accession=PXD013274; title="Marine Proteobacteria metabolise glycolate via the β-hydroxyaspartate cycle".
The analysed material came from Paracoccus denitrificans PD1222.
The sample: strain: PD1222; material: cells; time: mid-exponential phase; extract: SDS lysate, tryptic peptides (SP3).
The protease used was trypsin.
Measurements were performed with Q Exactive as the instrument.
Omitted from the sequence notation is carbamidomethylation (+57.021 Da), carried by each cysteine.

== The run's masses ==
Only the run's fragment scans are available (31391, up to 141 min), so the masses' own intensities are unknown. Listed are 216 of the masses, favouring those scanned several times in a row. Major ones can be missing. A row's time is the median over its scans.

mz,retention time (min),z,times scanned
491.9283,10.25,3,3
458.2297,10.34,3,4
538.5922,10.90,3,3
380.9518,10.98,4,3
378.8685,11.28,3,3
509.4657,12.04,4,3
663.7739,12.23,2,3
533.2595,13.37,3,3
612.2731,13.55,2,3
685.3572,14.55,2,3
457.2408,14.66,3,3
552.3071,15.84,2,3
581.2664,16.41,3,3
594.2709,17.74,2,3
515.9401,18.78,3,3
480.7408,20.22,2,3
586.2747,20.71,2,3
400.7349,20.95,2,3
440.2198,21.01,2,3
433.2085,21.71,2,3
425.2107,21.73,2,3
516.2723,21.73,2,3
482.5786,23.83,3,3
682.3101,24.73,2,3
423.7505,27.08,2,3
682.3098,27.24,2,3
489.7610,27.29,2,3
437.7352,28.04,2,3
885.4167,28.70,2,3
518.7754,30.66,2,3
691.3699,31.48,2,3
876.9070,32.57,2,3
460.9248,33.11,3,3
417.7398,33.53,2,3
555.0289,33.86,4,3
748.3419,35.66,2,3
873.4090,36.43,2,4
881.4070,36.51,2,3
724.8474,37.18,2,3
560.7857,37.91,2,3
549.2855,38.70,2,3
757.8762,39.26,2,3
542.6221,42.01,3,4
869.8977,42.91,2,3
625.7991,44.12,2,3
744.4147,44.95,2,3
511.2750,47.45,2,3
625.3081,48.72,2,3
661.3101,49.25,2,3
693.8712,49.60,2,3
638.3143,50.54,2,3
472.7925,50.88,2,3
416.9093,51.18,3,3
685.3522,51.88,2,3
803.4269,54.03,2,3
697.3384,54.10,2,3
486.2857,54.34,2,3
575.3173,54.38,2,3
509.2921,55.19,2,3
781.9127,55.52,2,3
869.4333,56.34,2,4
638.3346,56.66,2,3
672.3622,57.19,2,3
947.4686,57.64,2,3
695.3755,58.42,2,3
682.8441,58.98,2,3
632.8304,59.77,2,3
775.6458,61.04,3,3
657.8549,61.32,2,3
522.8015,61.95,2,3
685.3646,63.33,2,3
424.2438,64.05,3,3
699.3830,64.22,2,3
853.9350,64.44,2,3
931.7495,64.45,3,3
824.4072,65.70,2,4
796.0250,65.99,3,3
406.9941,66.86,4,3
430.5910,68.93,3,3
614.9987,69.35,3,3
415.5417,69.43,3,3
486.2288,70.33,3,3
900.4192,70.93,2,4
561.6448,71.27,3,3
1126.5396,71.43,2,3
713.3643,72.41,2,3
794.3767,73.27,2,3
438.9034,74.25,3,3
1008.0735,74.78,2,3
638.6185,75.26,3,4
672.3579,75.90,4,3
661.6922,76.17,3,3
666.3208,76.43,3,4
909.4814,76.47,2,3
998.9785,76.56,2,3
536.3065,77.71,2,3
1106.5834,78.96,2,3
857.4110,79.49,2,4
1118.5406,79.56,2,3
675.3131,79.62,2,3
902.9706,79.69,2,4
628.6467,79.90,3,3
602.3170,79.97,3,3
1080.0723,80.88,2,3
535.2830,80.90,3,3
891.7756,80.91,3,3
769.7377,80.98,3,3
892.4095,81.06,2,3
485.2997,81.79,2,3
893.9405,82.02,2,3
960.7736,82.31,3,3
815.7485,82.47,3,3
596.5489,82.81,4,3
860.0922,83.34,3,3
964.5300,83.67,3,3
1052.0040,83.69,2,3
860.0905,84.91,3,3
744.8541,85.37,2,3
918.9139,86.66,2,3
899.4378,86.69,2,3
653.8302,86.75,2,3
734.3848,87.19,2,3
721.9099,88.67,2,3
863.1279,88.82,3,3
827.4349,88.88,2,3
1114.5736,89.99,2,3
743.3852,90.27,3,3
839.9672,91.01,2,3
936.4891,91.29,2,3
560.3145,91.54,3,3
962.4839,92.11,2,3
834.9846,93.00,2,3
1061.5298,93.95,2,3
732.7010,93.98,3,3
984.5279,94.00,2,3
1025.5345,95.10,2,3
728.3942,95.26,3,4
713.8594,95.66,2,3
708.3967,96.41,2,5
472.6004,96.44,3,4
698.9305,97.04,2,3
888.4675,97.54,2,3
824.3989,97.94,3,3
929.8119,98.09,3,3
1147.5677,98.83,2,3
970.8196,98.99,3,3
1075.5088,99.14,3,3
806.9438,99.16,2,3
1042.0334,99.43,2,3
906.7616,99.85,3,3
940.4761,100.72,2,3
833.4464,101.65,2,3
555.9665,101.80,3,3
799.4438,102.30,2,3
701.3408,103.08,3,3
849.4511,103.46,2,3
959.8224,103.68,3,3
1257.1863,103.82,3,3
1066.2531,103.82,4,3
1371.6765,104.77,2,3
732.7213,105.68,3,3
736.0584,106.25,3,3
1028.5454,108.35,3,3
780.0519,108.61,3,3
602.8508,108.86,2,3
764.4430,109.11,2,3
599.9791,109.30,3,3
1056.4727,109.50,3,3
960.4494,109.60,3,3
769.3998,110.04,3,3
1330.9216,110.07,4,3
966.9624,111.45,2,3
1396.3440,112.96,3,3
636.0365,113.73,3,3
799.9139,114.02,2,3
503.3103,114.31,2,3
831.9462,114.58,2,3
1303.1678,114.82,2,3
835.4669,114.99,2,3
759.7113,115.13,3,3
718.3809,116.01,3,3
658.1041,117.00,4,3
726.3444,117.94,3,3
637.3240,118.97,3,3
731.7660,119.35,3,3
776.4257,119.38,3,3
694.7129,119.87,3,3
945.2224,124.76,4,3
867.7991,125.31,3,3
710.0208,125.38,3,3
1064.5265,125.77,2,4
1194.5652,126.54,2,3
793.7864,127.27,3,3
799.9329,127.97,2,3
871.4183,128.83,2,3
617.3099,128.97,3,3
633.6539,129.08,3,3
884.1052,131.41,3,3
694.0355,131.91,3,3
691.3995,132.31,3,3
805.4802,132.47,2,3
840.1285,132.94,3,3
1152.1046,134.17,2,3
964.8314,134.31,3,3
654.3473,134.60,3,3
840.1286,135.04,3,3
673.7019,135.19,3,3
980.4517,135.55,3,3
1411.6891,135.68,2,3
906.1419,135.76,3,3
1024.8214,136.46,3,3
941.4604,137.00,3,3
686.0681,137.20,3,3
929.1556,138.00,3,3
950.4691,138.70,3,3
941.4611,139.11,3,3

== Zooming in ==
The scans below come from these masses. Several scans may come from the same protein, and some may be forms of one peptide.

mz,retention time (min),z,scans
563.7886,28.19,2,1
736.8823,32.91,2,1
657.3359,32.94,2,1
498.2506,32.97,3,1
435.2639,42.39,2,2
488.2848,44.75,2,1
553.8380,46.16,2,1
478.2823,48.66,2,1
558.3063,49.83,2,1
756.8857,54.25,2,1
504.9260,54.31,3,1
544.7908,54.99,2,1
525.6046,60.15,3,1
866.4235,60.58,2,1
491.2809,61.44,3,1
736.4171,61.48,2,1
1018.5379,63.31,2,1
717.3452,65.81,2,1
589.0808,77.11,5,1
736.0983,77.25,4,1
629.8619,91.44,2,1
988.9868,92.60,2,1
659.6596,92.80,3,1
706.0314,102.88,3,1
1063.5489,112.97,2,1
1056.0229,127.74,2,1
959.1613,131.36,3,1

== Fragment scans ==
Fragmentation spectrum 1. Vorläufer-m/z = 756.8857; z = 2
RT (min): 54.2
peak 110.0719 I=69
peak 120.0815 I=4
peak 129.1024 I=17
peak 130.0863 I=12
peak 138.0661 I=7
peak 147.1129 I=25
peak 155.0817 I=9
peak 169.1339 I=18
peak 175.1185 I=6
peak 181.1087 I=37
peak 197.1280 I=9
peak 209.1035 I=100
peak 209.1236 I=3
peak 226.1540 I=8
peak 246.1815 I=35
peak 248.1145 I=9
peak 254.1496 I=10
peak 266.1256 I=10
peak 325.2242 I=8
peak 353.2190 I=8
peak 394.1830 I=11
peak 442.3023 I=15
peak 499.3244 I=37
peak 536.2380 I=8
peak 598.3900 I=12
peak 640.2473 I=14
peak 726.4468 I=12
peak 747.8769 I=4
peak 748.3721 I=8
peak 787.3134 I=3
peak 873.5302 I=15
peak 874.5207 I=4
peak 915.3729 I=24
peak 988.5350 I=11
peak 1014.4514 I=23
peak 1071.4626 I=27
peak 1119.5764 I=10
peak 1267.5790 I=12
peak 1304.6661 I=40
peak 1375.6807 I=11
Ranked matches:
1. HAGQMDFGAVGPVVK	99%
From: GatB/Yqey domain protein (Pden_2164, A1B412)
Assignments:
209.1035,b2
110.0719,imm. H
1304.6661,y13
499.3244,y5
181.1087,a2
246.1815,y2
1071.4626,b11
147.1129,y1
915.3729,b9
1014.4514,b10
169.1339,internal-PV-CO
129.1024,y1-H2O
442.3023,y4
873.5302,y9
640.2473,b6
598.3900,y6
1267.5790,b13
726.4468,y8
130.0863,y1-NH3
1375.6807,y14
988.5350,y10
394.1830,b4
1119.5764,y11
266.1256,b3
254.1496,internal-VGP
197.1280,internal-PV
155.0817,internal-GP
248.1145,b3-H2O
353.2190,internal-VGPV
536.2380,b11 2+
748.3721,precursor-NH3 2+
747.8769,precursor-H2O 2+
120.0815,imm. F
787.3134,b7

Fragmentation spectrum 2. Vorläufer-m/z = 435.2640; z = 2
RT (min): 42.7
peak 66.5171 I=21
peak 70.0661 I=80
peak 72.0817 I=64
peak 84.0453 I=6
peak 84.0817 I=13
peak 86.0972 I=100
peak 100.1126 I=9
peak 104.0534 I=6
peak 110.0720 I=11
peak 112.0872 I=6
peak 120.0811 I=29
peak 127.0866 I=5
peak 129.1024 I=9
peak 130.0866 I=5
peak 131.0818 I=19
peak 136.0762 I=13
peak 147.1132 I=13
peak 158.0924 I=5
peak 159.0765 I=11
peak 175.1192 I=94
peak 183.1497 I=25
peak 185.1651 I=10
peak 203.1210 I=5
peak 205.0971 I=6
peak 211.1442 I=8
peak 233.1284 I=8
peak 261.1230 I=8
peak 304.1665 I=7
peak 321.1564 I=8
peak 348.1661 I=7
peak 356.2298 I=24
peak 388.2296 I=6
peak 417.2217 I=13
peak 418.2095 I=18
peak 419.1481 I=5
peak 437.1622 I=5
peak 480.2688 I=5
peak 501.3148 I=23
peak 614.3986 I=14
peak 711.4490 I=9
Ranked matches:
1. SAPLLNVR	99%
From: Amino acid/amide ABC transporter ATP-binding protein 2, HAAT family (Pden_1715, A1B2R8)
Assignments:
86.0972,imm. L/I
175.1192,y1
70.0661,imm. P
72.0817,imm. V
183.1497,internal-PL-CO
356.2298,y6 2+
501.3148,y4
131.0818,a2
614.3986,y5
159.0765,b2
711.4490,y6
211.1442,internal-PL
112.0872,imm. R-NH3
388.2296,y3
158.0924,y1-NH3

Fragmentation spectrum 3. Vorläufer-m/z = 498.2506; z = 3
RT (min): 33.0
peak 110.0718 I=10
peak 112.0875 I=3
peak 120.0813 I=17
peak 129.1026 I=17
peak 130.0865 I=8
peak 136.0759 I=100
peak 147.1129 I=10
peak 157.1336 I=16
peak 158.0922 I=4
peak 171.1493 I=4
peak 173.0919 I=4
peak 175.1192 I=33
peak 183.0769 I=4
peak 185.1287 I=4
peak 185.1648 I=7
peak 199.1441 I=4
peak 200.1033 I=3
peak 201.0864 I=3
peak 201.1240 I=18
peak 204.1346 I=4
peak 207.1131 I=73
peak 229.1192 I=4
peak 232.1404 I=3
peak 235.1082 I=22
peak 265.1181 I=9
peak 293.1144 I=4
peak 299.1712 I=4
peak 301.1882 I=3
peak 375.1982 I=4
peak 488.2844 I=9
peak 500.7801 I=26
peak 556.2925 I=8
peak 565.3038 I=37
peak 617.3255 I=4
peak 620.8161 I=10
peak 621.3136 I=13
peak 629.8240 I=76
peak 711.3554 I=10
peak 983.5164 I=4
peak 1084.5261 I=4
Ranked matches:
1. AYEEGGRLELAER	99%
From: GatB/Yqey domain protein (Pden_2164, A1B412)
Assignments:
136.0759,imm. Y
629.8240,y11 2+
207.1131,a2
565.3038,y10 2+
175.1192,y1
500.7801,y9 2+
235.1082,b2
157.1336,internal-LA-CO
621.3136,y11-NH3 2+
620.8161,y11-H2O 2+
711.3554,y12 2+
265.1181,internal-YE-CO
488.2844,y4
556.2925,y10-H2O 2+
185.1287,internal-LA
183.0769,internal-AE-H2O
293.1144,internal-YE
158.0922,y1-NH3
173.0919,internal-AE-CO
375.1982,y3
617.3255,y5
112.0875,imm. R-NH3
201.0864,internal-AE

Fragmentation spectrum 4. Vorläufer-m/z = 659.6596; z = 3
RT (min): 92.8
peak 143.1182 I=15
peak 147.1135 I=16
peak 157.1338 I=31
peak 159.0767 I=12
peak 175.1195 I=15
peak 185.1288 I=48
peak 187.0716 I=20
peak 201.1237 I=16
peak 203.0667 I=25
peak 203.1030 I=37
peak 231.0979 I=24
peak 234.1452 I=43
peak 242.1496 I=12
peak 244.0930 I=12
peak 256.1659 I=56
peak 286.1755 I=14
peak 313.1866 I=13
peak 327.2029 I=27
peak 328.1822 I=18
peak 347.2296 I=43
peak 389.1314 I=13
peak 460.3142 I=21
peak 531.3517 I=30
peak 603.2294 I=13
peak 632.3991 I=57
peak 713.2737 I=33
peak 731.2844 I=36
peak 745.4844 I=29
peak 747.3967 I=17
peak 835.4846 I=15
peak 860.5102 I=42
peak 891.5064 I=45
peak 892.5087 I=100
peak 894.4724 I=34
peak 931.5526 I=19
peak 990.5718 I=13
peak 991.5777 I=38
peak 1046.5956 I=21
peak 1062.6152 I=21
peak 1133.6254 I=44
Ranked matches:
1. TEGGEEAGLSDADLTAILSK	99%
From: GatB/Yqey domain protein (Pden_2164, A1B412)
Assignments:
632.3991,y6
185.1288,internal-AI
234.1452,y2
347.2296,y3
860.5102,y8
203.1030,a2
731.2844,b8
713.2737,b8-H2O
157.1338,internal-AI-CO
531.3517,y5
745.4844,y7
203.0667,internal-SD
231.0979,b2
460.3142,y4
187.0716,internal-EG
931.5526,y9
201.1237,internal-LS
147.1135,y1
286.1755,internal-LTA
389.1314,internal-SDAD
603.2294,b6
244.0930,internal-EGG
159.0767,internal-EG-CO
242.1496,internal-AGL

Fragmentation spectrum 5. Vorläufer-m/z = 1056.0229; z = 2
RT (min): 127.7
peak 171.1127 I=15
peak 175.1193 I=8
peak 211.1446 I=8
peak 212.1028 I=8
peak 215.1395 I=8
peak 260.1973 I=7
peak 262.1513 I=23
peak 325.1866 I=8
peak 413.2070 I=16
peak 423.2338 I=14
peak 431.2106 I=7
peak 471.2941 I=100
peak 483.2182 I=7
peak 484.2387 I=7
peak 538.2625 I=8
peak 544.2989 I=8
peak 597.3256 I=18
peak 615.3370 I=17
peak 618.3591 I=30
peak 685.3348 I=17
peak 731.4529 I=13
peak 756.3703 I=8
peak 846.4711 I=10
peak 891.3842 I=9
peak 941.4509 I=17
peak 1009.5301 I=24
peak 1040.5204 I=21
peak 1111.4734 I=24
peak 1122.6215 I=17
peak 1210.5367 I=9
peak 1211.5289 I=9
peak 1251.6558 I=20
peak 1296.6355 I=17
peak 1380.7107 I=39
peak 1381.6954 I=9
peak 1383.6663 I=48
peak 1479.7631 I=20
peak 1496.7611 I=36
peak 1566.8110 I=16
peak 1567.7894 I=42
Ranked matches:
1. VAEGGMSVEEIYDLFPNLK	99%
From: Amino acid/amide ABC transporter ATP-binding protein 2, HAAT family (Pden_1715, A1B2R8)
Assignments:
471.2941,y4
1380.7107,y11
618.3591,y5
1009.5301,y8
1479.7631,y12
1251.6558,y10
1122.6215,y9
1566.8110,y13
171.1127,b2
731.4529,y6
846.4711,y7
325.1866,internal-PNL
212.1028,internal-PN
260.1973,y2

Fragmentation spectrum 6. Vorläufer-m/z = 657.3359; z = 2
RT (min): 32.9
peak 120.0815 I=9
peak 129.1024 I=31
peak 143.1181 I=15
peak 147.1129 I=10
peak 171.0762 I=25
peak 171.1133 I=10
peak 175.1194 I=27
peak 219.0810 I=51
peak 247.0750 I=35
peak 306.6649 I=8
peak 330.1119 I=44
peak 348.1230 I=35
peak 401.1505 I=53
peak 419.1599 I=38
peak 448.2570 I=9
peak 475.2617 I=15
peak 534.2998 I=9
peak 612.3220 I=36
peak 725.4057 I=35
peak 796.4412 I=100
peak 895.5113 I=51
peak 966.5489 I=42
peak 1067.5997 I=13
Ranked matches:
1. DMTAVALHQTAR	99%
From: Amino acid/amide ABC transporter ATP-binding protein 2, HAAT family (Pden_1715, A1B2R8)
Assignments:
796.4412,y7
401.1505,b4-H2O
219.0810,a2
895.5113,y8
330.1119,b3-H2O
966.5489,y9
419.1599,b4
612.3220,y5
348.1230,b3
247.0750,b2
725.4057,y6
175.1194,y1
143.1181,internal-AV-CO
475.2617,y4
1067.5997,y10
171.1133,internal-AV
534.2998,y10 2+
448.2570,y8 2+

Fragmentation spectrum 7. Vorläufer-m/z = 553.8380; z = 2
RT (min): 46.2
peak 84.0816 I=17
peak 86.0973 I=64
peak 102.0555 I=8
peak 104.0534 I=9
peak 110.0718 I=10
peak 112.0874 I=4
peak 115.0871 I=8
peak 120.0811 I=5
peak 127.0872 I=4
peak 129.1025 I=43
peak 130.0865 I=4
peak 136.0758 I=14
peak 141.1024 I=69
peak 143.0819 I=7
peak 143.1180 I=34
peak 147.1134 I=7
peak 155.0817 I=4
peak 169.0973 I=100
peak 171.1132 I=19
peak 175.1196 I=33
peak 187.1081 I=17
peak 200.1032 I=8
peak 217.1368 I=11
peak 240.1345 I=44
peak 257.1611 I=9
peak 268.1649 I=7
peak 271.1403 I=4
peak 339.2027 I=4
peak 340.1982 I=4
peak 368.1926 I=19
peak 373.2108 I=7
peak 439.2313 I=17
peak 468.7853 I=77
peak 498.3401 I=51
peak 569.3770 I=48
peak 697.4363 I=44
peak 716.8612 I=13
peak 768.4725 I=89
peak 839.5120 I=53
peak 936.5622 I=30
Ranked matches:
1. VAPAAQAPLLR	99%
From: Biotin carboxyl carrier protein / biotin carboxylase (Pden_0323, A1AYU3)
Assignments:
169.0973,internal-AP
768.4725,y7
468.7853,y9 2+
141.1024,internal-AP-CO
86.0973,imm. L/I
839.5120,y8
498.3401,y4
569.3770,y5
240.1345,internal-APA
697.4363,y6
143.1180,a2
175.1196,y1
936.5622,y9
171.1132,b2
368.1926,internal-PAAQ
439.2313,internal-PAAQA
115.0871,internal-AA-CO
200.1032,internal-AQ
143.0819,internal-AA
268.1649,b3
112.0874,imm. R-NH3
271.1403,internal-AAQ
339.2027,b4

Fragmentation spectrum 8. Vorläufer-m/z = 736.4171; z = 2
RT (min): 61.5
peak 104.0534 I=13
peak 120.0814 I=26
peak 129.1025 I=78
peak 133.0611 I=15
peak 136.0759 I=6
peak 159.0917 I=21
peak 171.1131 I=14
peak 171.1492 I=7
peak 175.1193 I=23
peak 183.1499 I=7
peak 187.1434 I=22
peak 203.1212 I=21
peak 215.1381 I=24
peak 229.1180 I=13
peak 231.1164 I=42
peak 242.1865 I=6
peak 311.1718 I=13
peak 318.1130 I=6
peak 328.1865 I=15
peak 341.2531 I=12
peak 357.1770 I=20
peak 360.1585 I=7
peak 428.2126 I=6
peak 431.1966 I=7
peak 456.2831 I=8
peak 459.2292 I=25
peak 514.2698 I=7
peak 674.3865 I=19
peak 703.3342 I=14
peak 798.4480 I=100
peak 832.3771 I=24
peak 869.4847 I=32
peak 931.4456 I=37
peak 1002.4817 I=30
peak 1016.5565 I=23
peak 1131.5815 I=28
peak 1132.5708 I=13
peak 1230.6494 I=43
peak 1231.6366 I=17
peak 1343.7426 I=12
Ranked matches:
1. KLVDFAPGGEVIAR	99%
From: Glyoxalase/bleomycin resistance protein/dioxygenase (Pden_4708, A1BB75)
Assignments:
798.4480,y8
1230.6494,y12
869.4847,y9
1131.5815,y11
120.0814,imm. F
1016.5565,y10
175.1193,y1
674.3865,b6
328.1865,internal-LVD
341.2531,b3
1343.7426,y13
456.2831,b4
431.1966,internal-DFAP
242.1865,b2
Looks chimeric with: LGADLAVEEGAEAAR, charge 2, m/z 736.38; its peaks: b2 171.1131, b4 357.1770, y7 703.3342, y8 832.3771, y9 931.4456, y10 1002.4817

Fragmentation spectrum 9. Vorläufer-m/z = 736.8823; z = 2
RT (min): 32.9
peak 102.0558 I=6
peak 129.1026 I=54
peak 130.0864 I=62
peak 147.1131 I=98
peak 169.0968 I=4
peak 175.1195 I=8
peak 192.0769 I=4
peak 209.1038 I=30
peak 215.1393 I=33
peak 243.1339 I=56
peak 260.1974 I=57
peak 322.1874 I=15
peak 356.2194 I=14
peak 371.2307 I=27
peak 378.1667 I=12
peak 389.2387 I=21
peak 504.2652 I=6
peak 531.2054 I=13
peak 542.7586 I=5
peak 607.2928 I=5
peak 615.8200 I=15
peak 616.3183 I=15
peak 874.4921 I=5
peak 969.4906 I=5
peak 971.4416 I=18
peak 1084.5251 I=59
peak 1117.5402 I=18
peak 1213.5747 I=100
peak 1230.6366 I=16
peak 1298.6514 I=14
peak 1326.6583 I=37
Ranked matches:
1. LELAEREQDEIK	99%
From: GatB/Yqey domain protein (Pden_2164, A1B412)
Assignments:
1213.5747,b10
147.1131,y1
130.0864,y1-NH3
1084.5251,b9
260.1974,y2
243.1339,b2
129.1026,y1-H2O
1326.6583,b11
215.1393,a2
371.2307,y3-H2O
389.2387,y3
1117.5402,y9
1230.6366,y10
616.3183,y10 2+ iso1
615.8200,y10 2+
356.2194,b3
1298.6514,a11
102.0558,imm. E
504.2652,y4
969.4906,b8
542.7586,b9 2+
607.2928,b10 2+

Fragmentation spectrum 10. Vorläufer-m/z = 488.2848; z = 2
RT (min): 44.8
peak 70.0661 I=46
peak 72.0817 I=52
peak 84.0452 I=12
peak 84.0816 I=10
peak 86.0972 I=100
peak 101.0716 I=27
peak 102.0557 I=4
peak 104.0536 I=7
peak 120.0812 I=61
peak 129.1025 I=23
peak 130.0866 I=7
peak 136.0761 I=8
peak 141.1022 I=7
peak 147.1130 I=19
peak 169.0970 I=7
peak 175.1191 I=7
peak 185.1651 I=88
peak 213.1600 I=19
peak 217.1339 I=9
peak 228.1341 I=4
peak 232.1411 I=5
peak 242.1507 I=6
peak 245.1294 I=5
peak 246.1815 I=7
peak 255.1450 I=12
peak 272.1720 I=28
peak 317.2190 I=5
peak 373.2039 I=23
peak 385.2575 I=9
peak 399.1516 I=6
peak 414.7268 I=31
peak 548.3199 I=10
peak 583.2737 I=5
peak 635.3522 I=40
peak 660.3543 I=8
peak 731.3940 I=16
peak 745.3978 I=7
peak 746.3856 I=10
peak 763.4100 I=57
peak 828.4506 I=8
Ranked matches:
1. VIQSYLPR	99%
From: GatB/Yqey domain protein (Pden_2164, A1B412)
Assignments:
86.0972,imm. L/I
185.1651,a2
763.4100,y6
72.0817,imm. V
70.0661,imm. P
635.3522,y5
272.1720,y2
101.0716,imm. Q
373.2039,y6-H2O 2+
213.1600,b2
255.1450,y2-NH3
84.0452,imm. Q-NH3
746.3856,y6-NH3
548.3199,y4
385.2575,y3
136.0761,imm. Y
175.1191,y1
745.3978,y6-H2O
242.1507,internal-IQ
Looks chimeric with: FPADDIAVK, charge 2, m/z 488.26; its peaks: y1 147.1130, b2 245.1294, y2 246.1815, y3 317.2190, y6 660.3543, y7 731.3940, y8 828.4506

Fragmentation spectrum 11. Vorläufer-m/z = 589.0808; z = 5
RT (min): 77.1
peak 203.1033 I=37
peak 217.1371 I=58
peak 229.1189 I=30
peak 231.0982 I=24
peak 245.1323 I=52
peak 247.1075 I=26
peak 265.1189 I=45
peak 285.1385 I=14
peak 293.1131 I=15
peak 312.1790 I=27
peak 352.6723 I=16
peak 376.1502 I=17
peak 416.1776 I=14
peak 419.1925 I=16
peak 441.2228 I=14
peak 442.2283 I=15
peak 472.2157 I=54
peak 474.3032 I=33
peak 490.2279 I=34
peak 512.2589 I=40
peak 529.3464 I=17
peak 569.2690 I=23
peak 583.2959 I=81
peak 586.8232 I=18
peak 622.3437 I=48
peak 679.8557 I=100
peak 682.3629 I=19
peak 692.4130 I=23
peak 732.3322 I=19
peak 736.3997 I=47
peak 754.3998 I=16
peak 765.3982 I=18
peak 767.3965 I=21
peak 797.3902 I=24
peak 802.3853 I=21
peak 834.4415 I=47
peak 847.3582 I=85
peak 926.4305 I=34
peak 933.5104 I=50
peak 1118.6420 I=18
Ranked matches:
1. GREEPYDLGDGYGHLAVSVEDVAAEHR	90%
From: Glyoxalase/bleomycin resistance protein/dioxygenase (Pden_4708, A1BB75)
Assignments:
847.3582,b7
583.2959,y5
472.2157,b4
512.2589,y4
926.4305,y8
312.1790,y2
797.3902,y7
569.2690,b5
682.3629,y6
732.3322,b6
376.1502,internal-PYD
285.1385,b5 2+
441.2228,y3

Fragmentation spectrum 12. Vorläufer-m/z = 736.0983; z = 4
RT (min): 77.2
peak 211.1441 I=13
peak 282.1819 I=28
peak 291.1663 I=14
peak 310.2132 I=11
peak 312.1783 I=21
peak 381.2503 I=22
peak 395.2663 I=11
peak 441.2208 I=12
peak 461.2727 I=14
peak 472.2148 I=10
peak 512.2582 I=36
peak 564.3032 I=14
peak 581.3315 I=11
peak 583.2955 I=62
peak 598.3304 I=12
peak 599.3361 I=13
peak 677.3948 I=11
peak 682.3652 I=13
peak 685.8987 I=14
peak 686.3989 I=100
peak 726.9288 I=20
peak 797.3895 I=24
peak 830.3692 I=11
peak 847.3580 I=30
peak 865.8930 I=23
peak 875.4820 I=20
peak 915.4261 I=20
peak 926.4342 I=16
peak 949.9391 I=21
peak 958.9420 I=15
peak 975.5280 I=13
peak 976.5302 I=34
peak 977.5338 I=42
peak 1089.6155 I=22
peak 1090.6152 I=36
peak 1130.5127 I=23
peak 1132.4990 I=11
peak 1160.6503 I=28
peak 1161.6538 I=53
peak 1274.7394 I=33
The same neutral mass as scan 11, in a different charge state and at about the same time. Recurring here: that scan's b7, y2, y3, y4, y5, y6, y7 and y8.
Ranked matches:
1. GREEPYDLGDGYGHLAVSVEDVAAEHR	99%
From: Glyoxalase/bleomycin resistance protein/dioxygenase (Pden_4708, A1BB75)
Assignments:
583.2955,y5
512.2582,y4
847.3580,b7
797.3895,y7
865.8930,b16 2+
1130.5127,b21 2+
312.1783,y2
949.9391,b18-H2O 2+
915.4261,b17 2+
926.4342,y8
958.9420,b18 2+
682.3652,y6
441.2208,y3
1132.4990,b10
830.3692,b15 2+
472.2148,b4
Looks chimeric with: VPIALTYIHGIGSK, charge 2, m/z 734.93; its peaks: y3 291.1663, b3 310.2132, b4 381.2503, y5 461.2727, y6 598.3304, y9 975.5280

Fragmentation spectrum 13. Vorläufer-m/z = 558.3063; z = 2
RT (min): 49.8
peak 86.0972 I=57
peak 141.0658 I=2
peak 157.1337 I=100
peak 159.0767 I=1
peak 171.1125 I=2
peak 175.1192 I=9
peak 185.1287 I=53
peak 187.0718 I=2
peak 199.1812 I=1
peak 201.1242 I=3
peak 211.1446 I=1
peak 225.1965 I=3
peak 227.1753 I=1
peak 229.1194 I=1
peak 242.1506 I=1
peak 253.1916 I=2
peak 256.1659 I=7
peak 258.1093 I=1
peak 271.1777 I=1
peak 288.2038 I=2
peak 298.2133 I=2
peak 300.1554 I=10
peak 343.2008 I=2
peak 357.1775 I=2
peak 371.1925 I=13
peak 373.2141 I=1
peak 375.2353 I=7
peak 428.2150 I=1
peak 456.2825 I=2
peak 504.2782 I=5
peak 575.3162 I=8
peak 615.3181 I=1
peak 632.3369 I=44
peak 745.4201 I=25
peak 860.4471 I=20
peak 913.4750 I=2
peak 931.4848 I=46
Ranked matches:
1. AIADLGAESIR	99%
From: GatB/Yqey domain protein (Pden_2164, A1B412)
Assignments:
157.1337,a2
86.0972,imm. L/I
185.1287,b2
931.4848,y9
632.3369,y6
745.4201,y7
860.4471,y8
371.1925,b4
300.1554,internal-IAD
175.1192,y1
575.3162,y5
375.2353,y3
256.1659,b3
504.2782,y4
201.1242,internal-SI
187.0718,internal-AD
288.2038,y2
171.1125,internal-LG
343.2008,a4
357.1775,internal-ADLG
913.4750,y9-H2O
373.2141,y7 2+
242.1506,internal-LGA
258.1093,internal-GAE
159.0767,internal-AD-CO
271.1777,y2-NH3
229.1194,internal-DL

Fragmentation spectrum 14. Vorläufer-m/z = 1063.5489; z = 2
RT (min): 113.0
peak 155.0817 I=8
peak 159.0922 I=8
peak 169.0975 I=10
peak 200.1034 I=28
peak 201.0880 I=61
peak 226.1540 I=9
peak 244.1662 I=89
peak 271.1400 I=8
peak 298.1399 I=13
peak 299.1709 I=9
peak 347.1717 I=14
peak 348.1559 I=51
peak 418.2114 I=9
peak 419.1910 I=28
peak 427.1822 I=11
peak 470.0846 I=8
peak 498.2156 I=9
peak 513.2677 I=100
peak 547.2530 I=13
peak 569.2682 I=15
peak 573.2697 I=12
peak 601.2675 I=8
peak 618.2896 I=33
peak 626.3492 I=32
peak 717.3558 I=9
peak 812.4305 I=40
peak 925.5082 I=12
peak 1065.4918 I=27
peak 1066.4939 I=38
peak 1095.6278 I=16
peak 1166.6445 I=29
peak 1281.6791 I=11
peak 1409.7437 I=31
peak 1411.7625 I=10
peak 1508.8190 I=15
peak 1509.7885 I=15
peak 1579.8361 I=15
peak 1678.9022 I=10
Ranked matches:
1. AEFAQAVQDAGLIWIGPDPK	99%
From: Biotin carboxyl carrier protein / biotin carboxylase (Pden_0323, A1AYU3)
Assignments:
513.2677,y5
244.1662,y2
201.0880,b2
348.1559,b3
812.4305,y7
618.2896,b6
626.3492,y6
1409.7437,y13
1166.6445,y11
200.1034,internal-AQ
419.1910,b4
1095.6278,y10
1508.8190,y14
1579.8361,y15
347.1717,internal-FAQ
547.2530,b5
925.5082,y8
1281.6791,y12
717.3558,b7
299.1709,internal-QAV
418.2114,internal-FAQA
226.1540,y2-H2O
601.2675,b6-NH3
159.0922,imm. W
271.1400,internal-AQA
155.0817,internal-GP

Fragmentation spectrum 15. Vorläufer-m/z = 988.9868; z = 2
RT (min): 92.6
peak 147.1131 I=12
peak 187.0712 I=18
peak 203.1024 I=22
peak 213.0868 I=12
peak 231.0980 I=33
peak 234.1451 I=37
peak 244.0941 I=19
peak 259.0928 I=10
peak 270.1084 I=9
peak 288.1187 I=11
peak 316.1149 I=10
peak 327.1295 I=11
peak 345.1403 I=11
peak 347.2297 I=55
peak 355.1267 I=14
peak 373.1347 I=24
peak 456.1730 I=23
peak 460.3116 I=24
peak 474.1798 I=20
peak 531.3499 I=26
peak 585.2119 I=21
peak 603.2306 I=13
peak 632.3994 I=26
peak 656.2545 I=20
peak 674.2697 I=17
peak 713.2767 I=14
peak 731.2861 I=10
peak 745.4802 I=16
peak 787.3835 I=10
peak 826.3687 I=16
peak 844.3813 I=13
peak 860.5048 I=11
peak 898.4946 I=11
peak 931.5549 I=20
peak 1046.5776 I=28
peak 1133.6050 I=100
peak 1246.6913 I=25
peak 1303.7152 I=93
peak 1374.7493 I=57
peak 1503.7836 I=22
Same neutral mass as scan 4, at another charge and at about the same time. Recurring here: scan 4's y2, y3, y4, y5, y6, y7, y8 and y9.
Ranked matches:
1. TEGGEEAGLSDADLTAILSK	99%
From: GatB/Yqey domain protein (Pden_2164, A1B412)
Assignments:
1133.6050,y11
1303.7152,y13
1374.7493,y14
347.2297,y3
234.1451,y2
231.0980,b2
1046.5776,y10
531.3499,y5
632.3994,y6
1246.6913,y12
373.1347,internal-EGGE
460.3116,y4
456.1730,b5-H2O
1503.7836,y15
203.1024,a2
585.2119,b6-H2O
474.1798,b5
656.2545,b7-H2O
931.5549,y9
244.0941,internal-EGG
187.0712,internal-EG
674.2697,b7
745.4802,y7
826.3687,b9-H2O
713.2767,b8-H2O
603.2306,b6
844.3813,b9
147.1131,y1
213.0868,b2-H2O
327.1295,b4-H2O
860.5048,y8
345.1403,b4
288.1187,b3
316.1149,internal-GEE
731.2861,b8
259.0928,internal-EE
270.1084,b3-H2O

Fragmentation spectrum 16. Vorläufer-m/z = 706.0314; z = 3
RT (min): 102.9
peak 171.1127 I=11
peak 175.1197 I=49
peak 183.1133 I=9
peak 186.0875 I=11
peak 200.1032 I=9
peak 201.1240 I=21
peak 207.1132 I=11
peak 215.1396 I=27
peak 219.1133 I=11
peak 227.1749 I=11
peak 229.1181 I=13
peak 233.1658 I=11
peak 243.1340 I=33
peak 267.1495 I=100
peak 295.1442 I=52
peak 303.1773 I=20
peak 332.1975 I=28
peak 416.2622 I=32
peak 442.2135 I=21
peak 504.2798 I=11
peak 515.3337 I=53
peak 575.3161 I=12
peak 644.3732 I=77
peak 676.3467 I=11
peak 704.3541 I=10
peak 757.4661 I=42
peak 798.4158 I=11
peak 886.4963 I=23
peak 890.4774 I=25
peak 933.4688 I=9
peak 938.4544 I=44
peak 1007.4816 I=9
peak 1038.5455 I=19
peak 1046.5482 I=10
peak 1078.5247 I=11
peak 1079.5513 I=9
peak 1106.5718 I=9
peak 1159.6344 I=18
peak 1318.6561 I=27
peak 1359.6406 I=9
Ranked matches:
1. FFFIKDPDGYEIEVLQR	99%
From: Glyoxalase/bleomycin resistance protein/dioxygenase (Pden_4708, A1BB75)
Assignments:
267.1495,a2
644.3732,y5
515.3337,y4
295.1442,b2
175.1197,y1
757.4661,y6
243.1340,internal-EI
416.2622,y3
215.1396,internal-EI-CO
1318.6561,y11
886.4963,y7
442.2135,b3
201.1240,internal-EV-CO
303.1773,y2
229.1181,internal-EV
504.2798,internal-FIKD
798.4158,b6
1359.6406,b11
1106.5718,y9

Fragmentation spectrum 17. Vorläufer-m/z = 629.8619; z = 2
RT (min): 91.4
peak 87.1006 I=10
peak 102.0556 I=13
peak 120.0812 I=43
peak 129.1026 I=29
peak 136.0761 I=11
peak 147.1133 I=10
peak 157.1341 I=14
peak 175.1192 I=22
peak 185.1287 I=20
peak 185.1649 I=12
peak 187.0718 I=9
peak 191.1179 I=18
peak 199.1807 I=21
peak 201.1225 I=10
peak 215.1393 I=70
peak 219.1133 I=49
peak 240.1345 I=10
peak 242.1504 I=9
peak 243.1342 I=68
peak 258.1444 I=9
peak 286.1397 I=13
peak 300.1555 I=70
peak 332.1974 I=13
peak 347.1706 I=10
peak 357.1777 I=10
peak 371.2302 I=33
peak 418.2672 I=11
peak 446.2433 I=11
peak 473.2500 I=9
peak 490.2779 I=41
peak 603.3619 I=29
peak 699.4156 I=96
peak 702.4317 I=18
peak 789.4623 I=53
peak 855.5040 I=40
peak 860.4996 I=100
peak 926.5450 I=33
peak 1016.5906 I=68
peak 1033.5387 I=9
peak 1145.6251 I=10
Ranked matches:
1. IEGVASVLPFAR	99%
From: Biotin carboxyl carrier protein / biotin carboxylase (Pden_0323, A1AYU3)
Assignments:
860.4996,y8
300.1555,b3
215.1393,a2
1016.5906,y10
243.1342,b2
789.4623,y7
219.1133,internal-FA
120.0812,imm. F
490.2779,y4
371.2302,internal-ASVL
603.3619,y5
175.1192,y1
191.1179,internal-FA-CO
702.4317,y6
286.1397,internal-EGV
102.0556,imm. E
240.1345,internal-VAS-H2O
1145.6251,y11
357.1777,internal-EGVA
258.1444,internal-VAS
473.2500,y4-NH3
187.0718,internal-EG

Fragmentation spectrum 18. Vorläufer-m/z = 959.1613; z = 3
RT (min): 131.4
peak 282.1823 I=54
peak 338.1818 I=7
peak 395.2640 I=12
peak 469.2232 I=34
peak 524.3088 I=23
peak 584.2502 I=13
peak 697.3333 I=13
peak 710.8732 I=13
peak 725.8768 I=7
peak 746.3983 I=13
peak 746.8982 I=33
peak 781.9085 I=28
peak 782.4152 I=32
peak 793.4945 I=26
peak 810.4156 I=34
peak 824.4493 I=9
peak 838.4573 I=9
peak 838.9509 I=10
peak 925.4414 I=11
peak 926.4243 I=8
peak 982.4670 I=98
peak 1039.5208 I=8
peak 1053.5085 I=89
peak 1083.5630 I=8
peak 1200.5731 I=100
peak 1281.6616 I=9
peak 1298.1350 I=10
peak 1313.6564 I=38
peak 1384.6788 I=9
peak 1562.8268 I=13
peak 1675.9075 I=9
Ranked matches:
1. PAILEIRPGTGGEEAALFAGDLLDMYR	90%
Assignments:
1200.5731,y10
982.4670,y8
1053.5085,y9
282.1823,b3
1313.6564,y11
810.4156,y6
469.2232,y3
782.4152,b16 2+ iso1
781.9085,b16 2+
793.4945,b7
524.3088,b5
1562.8268,b16
746.3983,b15 2+
710.8732,b14 2+
584.2502,y4
697.3333,y5
395.2640,b4
925.4414,y7
1675.9075,b17
1384.6788,y12
838.4573,b17 2+
338.1818,y2

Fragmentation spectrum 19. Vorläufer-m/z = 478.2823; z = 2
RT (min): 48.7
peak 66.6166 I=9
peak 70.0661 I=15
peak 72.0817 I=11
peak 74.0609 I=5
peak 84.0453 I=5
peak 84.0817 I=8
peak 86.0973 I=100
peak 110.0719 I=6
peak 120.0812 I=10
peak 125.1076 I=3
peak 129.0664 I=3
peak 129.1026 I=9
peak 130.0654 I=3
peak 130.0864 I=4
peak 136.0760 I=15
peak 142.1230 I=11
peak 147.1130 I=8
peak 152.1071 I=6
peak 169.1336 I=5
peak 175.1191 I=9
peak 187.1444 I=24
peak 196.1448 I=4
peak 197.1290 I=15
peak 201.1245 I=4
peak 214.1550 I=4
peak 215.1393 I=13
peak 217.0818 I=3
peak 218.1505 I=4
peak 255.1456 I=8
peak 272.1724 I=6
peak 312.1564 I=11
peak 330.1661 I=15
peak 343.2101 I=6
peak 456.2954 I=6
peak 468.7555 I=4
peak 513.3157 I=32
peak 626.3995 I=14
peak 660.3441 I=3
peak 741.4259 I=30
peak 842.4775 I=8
Ranked matches:
1. LTDLGLAPR	99%
From: Glyoxalase/bleomycin resistance protein/dioxygenase (Pden_4708, A1BB75)
Assignments:
86.0973,imm. L/I
513.3157,y5
741.4259,y7
187.1444,a2
197.1290,b2-H2O
330.1661,b3
70.0661,imm. P
626.3995,y6
215.1393,b2
312.1564,b3-H2O
175.1191,y1
842.4775,y8
255.1456,y2-NH3
343.2101,y3
456.2954,y4
272.1724,y2
74.0609,imm. T
217.0818,internal-TD

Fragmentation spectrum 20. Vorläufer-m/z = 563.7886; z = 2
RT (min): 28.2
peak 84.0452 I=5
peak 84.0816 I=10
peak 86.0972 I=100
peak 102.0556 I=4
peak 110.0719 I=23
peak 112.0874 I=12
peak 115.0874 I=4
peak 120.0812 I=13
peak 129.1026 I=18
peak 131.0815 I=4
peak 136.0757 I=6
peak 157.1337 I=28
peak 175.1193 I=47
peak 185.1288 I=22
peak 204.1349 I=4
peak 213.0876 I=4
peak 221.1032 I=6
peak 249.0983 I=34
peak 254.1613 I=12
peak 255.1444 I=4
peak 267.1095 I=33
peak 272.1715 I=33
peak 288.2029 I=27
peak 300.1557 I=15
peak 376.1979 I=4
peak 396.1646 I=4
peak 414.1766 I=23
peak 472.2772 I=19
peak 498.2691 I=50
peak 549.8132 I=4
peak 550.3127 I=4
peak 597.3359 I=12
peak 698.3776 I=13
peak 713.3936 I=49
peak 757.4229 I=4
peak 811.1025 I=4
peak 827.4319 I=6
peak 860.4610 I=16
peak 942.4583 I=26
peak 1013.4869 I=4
Ranked matches:
1. LADETVPEPR	99%
From: Biotin carboxyl carrier protein / biotin carboxylase (Pden_0323, A1AYU3)
Assignments:
86.0972,imm. L/I
498.2691,y4
175.1193,y1
272.1715,y2
157.1337,a2
942.4583,y8
185.1288,b2
300.1557,b3
698.3776,y6
254.1613,y2-H2O
597.3359,y5
112.0874,imm. R-NH3
827.4319,y7
84.0452,imm. E-H2O
255.1444,y2-NH3
102.0556,imm. E
1013.4869,y9

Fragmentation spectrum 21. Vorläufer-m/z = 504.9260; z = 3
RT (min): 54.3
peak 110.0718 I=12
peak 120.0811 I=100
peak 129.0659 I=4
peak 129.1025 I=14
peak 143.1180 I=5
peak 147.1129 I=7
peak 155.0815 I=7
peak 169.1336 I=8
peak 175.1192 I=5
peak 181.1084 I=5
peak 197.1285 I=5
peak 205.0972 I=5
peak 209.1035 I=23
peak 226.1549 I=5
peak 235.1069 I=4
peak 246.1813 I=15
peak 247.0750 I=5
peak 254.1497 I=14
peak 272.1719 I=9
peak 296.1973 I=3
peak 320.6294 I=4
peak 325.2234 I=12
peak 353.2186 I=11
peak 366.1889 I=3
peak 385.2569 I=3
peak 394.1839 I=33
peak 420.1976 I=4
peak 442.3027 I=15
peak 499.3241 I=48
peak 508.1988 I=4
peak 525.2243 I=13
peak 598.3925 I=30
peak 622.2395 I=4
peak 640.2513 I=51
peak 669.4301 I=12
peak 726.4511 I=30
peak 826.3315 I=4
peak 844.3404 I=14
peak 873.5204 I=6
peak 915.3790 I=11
Same neutral mass as scan 1, at another charge and at about the same time. Recurring here: that scan's b9, y1, y2, y4, y5, y6, y8 and y9.
Ranked matches:
1. HAGQMDFGAVGPVVK	99%
From: GatB/Yqey domain protein (Pden_2164, A1B412)
Assignments:
120.0811,imm. F
640.2513,b6
499.3241,y5
394.1839,b4
598.3925,y6
726.4511,y8
209.1035,b2
246.1813,y2
442.3027,y4
254.1497,internal-VGP
129.1025,y1-H2O
844.3404,b8
525.2243,b5
669.4301,y7
110.0718,imm. H
353.2186,internal-VGPV
915.3790,b9
169.1336,internal-PV-CO
155.0815,internal-GP
147.1129,y1
873.5204,y9
197.1285,internal-PV
181.1084,a2
205.0972,internal-FG
247.0750,internal-MD
508.1988,b5-NH3
320.6294,b6 2+
622.2395,b6-H2O
826.3315,b8-H2O
129.0659,internal-AG
296.1973,internal-PVV
366.1889,a4

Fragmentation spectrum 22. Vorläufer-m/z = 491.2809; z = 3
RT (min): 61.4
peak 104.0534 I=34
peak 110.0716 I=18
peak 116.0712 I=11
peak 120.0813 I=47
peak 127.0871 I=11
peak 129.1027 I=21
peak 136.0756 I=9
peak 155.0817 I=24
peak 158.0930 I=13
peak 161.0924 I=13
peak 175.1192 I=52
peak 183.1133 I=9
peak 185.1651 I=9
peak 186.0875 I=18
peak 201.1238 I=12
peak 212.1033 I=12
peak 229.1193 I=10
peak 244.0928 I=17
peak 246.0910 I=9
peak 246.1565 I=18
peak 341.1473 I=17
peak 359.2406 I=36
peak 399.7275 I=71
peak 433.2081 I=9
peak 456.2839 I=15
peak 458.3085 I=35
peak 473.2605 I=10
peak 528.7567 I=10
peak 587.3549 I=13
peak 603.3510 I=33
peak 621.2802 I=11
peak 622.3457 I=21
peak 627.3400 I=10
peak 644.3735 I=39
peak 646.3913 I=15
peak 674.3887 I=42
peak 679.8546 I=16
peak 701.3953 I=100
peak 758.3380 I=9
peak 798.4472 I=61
Same neutral mass as scan 8, in a different charge state and at about the same time. The peaks in common include scan 8's b4, b6, y1 and y8.
Ranked matches:
1. KLVDFAPGGEVIAR	99%
From: Glyoxalase/bleomycin resistance protein/dioxygenase (Pden_4708, A1BB75)
Assignments:
701.3953,y7
399.7275,y8 2+
798.4472,y8
175.1192,y1
120.0813,imm. F
674.3887,b6
644.3735,y6
359.2406,y3
458.3085,y4
603.3510,b5
155.0817,internal-PG
246.1565,y2
244.0928,internal-GGE
341.1473,internal-PGGE
456.2839,b4
646.3913,a6
158.0930,y1-NH3
587.3549,y5
212.1033,internal-PGG
201.1238,internal-EV-CO
127.0871,internal-PG-CO
229.1193,internal-EV
433.2081,internal-VDFA

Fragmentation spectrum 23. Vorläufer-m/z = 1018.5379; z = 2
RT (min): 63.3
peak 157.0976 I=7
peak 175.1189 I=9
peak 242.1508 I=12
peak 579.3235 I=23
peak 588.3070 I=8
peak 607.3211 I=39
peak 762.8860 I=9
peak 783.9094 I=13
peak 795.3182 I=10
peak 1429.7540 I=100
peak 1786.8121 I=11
Ranked matches:
1. LQVEHPVTEETTGIDLVR	60%
From: Biotin carboxyl carrier protein / biotin carboxylase (Pden_0323, A1AYU3), if the peptide is right
Assignments:
1429.7540,y13
607.3211,b5
579.3235,a5
783.9094,y14 2+
242.1508,b2
175.1189,y1

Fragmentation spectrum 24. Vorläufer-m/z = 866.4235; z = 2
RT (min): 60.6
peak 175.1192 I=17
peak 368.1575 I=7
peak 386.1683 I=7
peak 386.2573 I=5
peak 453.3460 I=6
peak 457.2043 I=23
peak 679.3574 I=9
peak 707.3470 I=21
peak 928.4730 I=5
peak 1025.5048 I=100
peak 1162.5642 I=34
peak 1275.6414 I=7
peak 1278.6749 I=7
Ranked matches:
1. AAGADAIHPGYGFLSER	90%
From: Biotin carboxyl carrier protein / biotin carboxylase (Pden_0323, A1AYU3)
Assignments:
1025.5048,y9
1162.5642,y10
457.2043,b6
707.3470,b8
175.1192,y1
679.3574,a8
386.1683,b5
368.1575,b5-H2O
1275.6414,y11

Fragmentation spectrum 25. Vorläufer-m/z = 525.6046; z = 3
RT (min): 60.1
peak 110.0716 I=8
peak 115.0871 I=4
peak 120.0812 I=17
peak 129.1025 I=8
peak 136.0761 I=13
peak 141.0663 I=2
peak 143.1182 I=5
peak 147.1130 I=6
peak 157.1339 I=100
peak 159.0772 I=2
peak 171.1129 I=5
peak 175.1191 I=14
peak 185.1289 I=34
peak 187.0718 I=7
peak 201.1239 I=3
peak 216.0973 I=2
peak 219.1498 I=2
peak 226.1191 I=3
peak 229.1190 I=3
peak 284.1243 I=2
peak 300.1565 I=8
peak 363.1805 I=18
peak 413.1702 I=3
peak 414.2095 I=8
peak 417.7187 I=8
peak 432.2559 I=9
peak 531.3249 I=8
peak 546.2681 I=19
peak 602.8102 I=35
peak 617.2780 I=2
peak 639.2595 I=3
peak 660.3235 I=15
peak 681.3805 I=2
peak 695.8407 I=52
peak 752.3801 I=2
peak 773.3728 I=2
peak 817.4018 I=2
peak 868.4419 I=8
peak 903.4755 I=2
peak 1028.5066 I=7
Against scan 13, the neutral mass is about 459.19 Da heavier. The peaks in common include that scan's b2 and y1. Moved by the same mass, divided by the ion's charge: scan 13's y7 2+ to 602.8102 (y11 2+ here).
Ranked matches:
1. AIADLGAESIRDMGR	99%
From: GatB/Yqey domain protein (Pden_2164, A1B412)
Assignments:
157.1339,a2
695.8407,y13 2+
602.8102,y11 2+
185.1289,b2
546.2681,y10 2+
363.1805,y3
660.3235,y12 2+
175.1191,y1
300.1565,internal-IAD
417.7187,y7 2+
187.0718,internal-AD
143.1182,internal-LG-CO
171.1129,internal-LG
201.1239,internal-SI
229.1190,internal-DL
617.2780,y5-NH3
817.4018,y7-NH3
752.3801,y14 2+
159.0772,internal-AD-CO

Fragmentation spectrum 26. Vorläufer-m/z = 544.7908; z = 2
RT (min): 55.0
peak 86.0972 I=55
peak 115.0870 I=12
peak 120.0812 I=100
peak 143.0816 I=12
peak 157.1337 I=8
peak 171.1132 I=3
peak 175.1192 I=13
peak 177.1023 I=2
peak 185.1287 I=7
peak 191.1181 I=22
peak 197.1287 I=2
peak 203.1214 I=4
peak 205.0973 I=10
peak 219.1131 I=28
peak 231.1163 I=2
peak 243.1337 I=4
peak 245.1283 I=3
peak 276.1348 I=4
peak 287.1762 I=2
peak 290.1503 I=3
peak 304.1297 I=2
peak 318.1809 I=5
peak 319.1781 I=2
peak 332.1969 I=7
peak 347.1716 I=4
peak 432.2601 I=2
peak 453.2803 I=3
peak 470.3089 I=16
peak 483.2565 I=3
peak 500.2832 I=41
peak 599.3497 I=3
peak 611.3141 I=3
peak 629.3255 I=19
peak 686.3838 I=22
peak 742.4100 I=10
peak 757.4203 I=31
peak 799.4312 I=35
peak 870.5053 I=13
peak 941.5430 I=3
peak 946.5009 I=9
Ranked matches:
1. AAFGLEPVER	99%
From: Glyoxalase/bleomycin resistance protein/dioxygenase (Pden_4708, A1BB75)
Assignments:
120.0812,imm. F
86.0972,imm. L/I
500.2832,y4
799.4312,y7
629.3255,y5
175.1192,y1
115.0870,a2
143.0816,b2
742.4100,y6
205.0973,internal-FG
946.5009,y8
318.1809,internal-FGL
347.1716,b4
243.1337,internal-LE
276.1348,internal-AFG
483.2565,y4-NH3
171.1132,internal-GL
290.1503,b3
611.3141,y5-H2O
177.1023,internal-FG-CO
197.1287,internal-PV
319.1781,a4
Looks chimeric with: FAIASEPVVR, charge 2, m/z 544.81; its peaks: b2 219.1131, b3 332.1969, y4 470.3089, y5 599.3497, y6 686.3838, y7 757.4203, y8 870.5053, y9 941.5430

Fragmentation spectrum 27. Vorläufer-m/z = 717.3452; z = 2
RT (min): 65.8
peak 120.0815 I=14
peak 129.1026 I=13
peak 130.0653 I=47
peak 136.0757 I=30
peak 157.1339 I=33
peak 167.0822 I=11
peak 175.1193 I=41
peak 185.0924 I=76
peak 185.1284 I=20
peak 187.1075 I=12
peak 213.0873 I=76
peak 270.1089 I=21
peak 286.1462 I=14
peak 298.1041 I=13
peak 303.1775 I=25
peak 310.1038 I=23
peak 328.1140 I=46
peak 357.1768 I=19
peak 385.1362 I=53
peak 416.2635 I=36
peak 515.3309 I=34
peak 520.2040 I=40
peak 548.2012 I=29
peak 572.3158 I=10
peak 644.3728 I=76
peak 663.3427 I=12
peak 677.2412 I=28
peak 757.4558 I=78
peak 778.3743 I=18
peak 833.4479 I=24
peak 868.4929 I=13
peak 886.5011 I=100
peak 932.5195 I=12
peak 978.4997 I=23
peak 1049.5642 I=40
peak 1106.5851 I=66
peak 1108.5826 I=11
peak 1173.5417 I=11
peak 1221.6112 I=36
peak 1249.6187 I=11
Relative to scan 16, this peptide measures about 682.40 Da lighter. Shared peaks include scan 16's y1, y2, y3, y4, y5, y6, y7 and y9. Shifted by that mass: that scan's b11 to 677.2412 (b6 here).
Ranked matches:
1. DPDGYEIEVLQR	90%
From: Glyoxalase/bleomycin resistance protein/dioxygenase (Pden_4708, A1BB75)
Assignments:
886.5011,y7
757.4558,y6
213.0873,b2
185.0924,a2
644.3728,y5
1106.5851,y9
385.1362,b4
328.1140,b3
175.1193,y1
520.2040,a5
1049.5642,y8
1221.6112,y10
416.2635,y3
515.3309,y4
136.0757,imm. Y
548.2012,b5
677.2412,b6
303.1775,y2
310.1038,b3-H2O
270.1089,internal-PDG
868.4929,y7-H2O

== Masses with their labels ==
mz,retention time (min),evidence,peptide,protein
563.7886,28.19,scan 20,LADETVPEPR,Biotin carboxyl carrier protein / biotin carboxylase (A1AYU3)
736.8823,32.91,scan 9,LELAEREQDEIK,GatB/Yqey domain protein (A1B412)
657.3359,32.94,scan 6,DMTAVALHQTAR,"Amino acid/amide ABC transporter ATP-binding protein 2, HAAT family (A1B2R8)"
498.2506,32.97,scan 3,AYEEGGRLELAER,GatB/Yqey domain protein (A1B412)
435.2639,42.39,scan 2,SAPLLNVR,"Amino acid/amide ABC transporter ATP-binding protein 2, HAAT family (A1B2R8)"
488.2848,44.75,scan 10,VIQSYLPR,GatB/Yqey domain protein (A1B412)
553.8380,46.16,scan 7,VAPAAQAPLLR,Biotin carboxyl carrier protein / biotin carboxylase (A1AYU3)
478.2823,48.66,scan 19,LTDLGLAPR,Glyoxalase/bleomycin resistance protein/dioxygenase (A1BB75)
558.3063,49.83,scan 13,AIADLGAESIR,GatB/Yqey domain protein (A1B412)
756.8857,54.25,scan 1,HAGQMDFGAVGPVVK,GatB/Yqey domain protein (A1B412)
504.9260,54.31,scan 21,HAGQMDFGAVGPVVK,GatB/Yqey domain protein (A1B412)
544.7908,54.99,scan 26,AAFGLEPVER,Glyoxalase/bleomycin resistance protein/dioxygenase (A1BB75)
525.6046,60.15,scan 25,AIADLGAESIRDMGR,GatB/Yqey domain protein (A1B412)
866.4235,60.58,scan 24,AAGADAIHPGYGFLSER,Biotin carboxyl carrier protein / biotin carboxylase (A1AYU3)
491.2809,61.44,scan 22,KLVDFAPGGEVIAR,Glyoxalase/bleomycin resistance protein/dioxygenase (A1BB75)
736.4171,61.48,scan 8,KLVDFAPGGEVIAR,Glyoxalase/bleomycin resistance protein/dioxygenase (A1BB75)
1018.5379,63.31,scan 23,LQVEHPVTEETTGIDLVR (uncertain),"Biotin carboxyl carrier protein / biotin carboxylase (A1AYU3), if the peptide is right"
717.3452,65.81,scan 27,DPDGYEIEVLQR,Glyoxalase/bleomycin resistance protein/dioxygenase (A1BB75)
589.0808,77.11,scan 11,GREEPYDLGDGYGHLAVSVEDVAAEHR,Glyoxalase/bleomycin resistance protein/dioxygenase (A1BB75)
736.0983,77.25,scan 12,GREEPYDLGDGYGHLAVSVEDVAAEHR,Glyoxalase/bleomycin resistance protein/dioxygenase (A1BB75)
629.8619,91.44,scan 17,IEGVASVLPFAR,Biotin carboxyl carrier protein / biotin carboxylase (A1AYU3)
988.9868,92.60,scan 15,TEGGEEAGLSDADLTAILSK,GatB/Yqey domain protein (A1B412)
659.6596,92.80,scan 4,TEGGEEAGLSDADLTAILSK,GatB/Yqey domain protein (A1B412)
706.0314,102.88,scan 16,FFFIKDPDGYEIEVLQR,Glyoxalase/bleomycin resistance protein/dioxygenase (A1BB75)
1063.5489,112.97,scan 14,AEFAQAVQDAGLIWIGPDPK,Biotin carboxyl carrier protein / biotin carboxylase (A1AYU3)
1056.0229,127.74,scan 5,VAEGGMSVEEIYDLFPNLK,"Amino acid/amide ABC transporter ATP-binding protein 2, HAAT family (A1B2R8)"
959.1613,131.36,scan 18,PAILEIRPGTGGEEAALFAGDLLDMYR,-

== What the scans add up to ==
- Scans 1, 3, 4, 9, 10, 13, 15, 21 and 25: 7 peptides of GatB/Yqey domain protein (Pden_2164, A1B412). These scans cover residues 42-61, 72-98, 112-126 and 135-149 of its 154 residues.
- Scans 2, 5 and 6: 3 peptides of Amino acid/amide ABC transporter ATP-binding protein 2, HAAT family (Pden_1715, A1B2R8). These scans cover residues 2-9, 68-79 and 107-125 of its 234 residues.
- Scans 7, 14, 17, 20 and 24: 5 peptides of Biotin carboxyl carrier protein / biotin carboxylase (Pden_0323, A1AYU3). These scans cover residues 82-118, 331-340, 421-432 and 472-482 of its 588 residues. Scan 23 may belong here too.
- Scans 8, 11, 12, 16, 19, 22, 26 and 27: 6 peptides of Glyoxalase/bleomycin resistance protein/dioxygenase (Pden_4708, A1BB75). These scans cover residues 23-32, 59-85 and 87-126 of its 131 residues.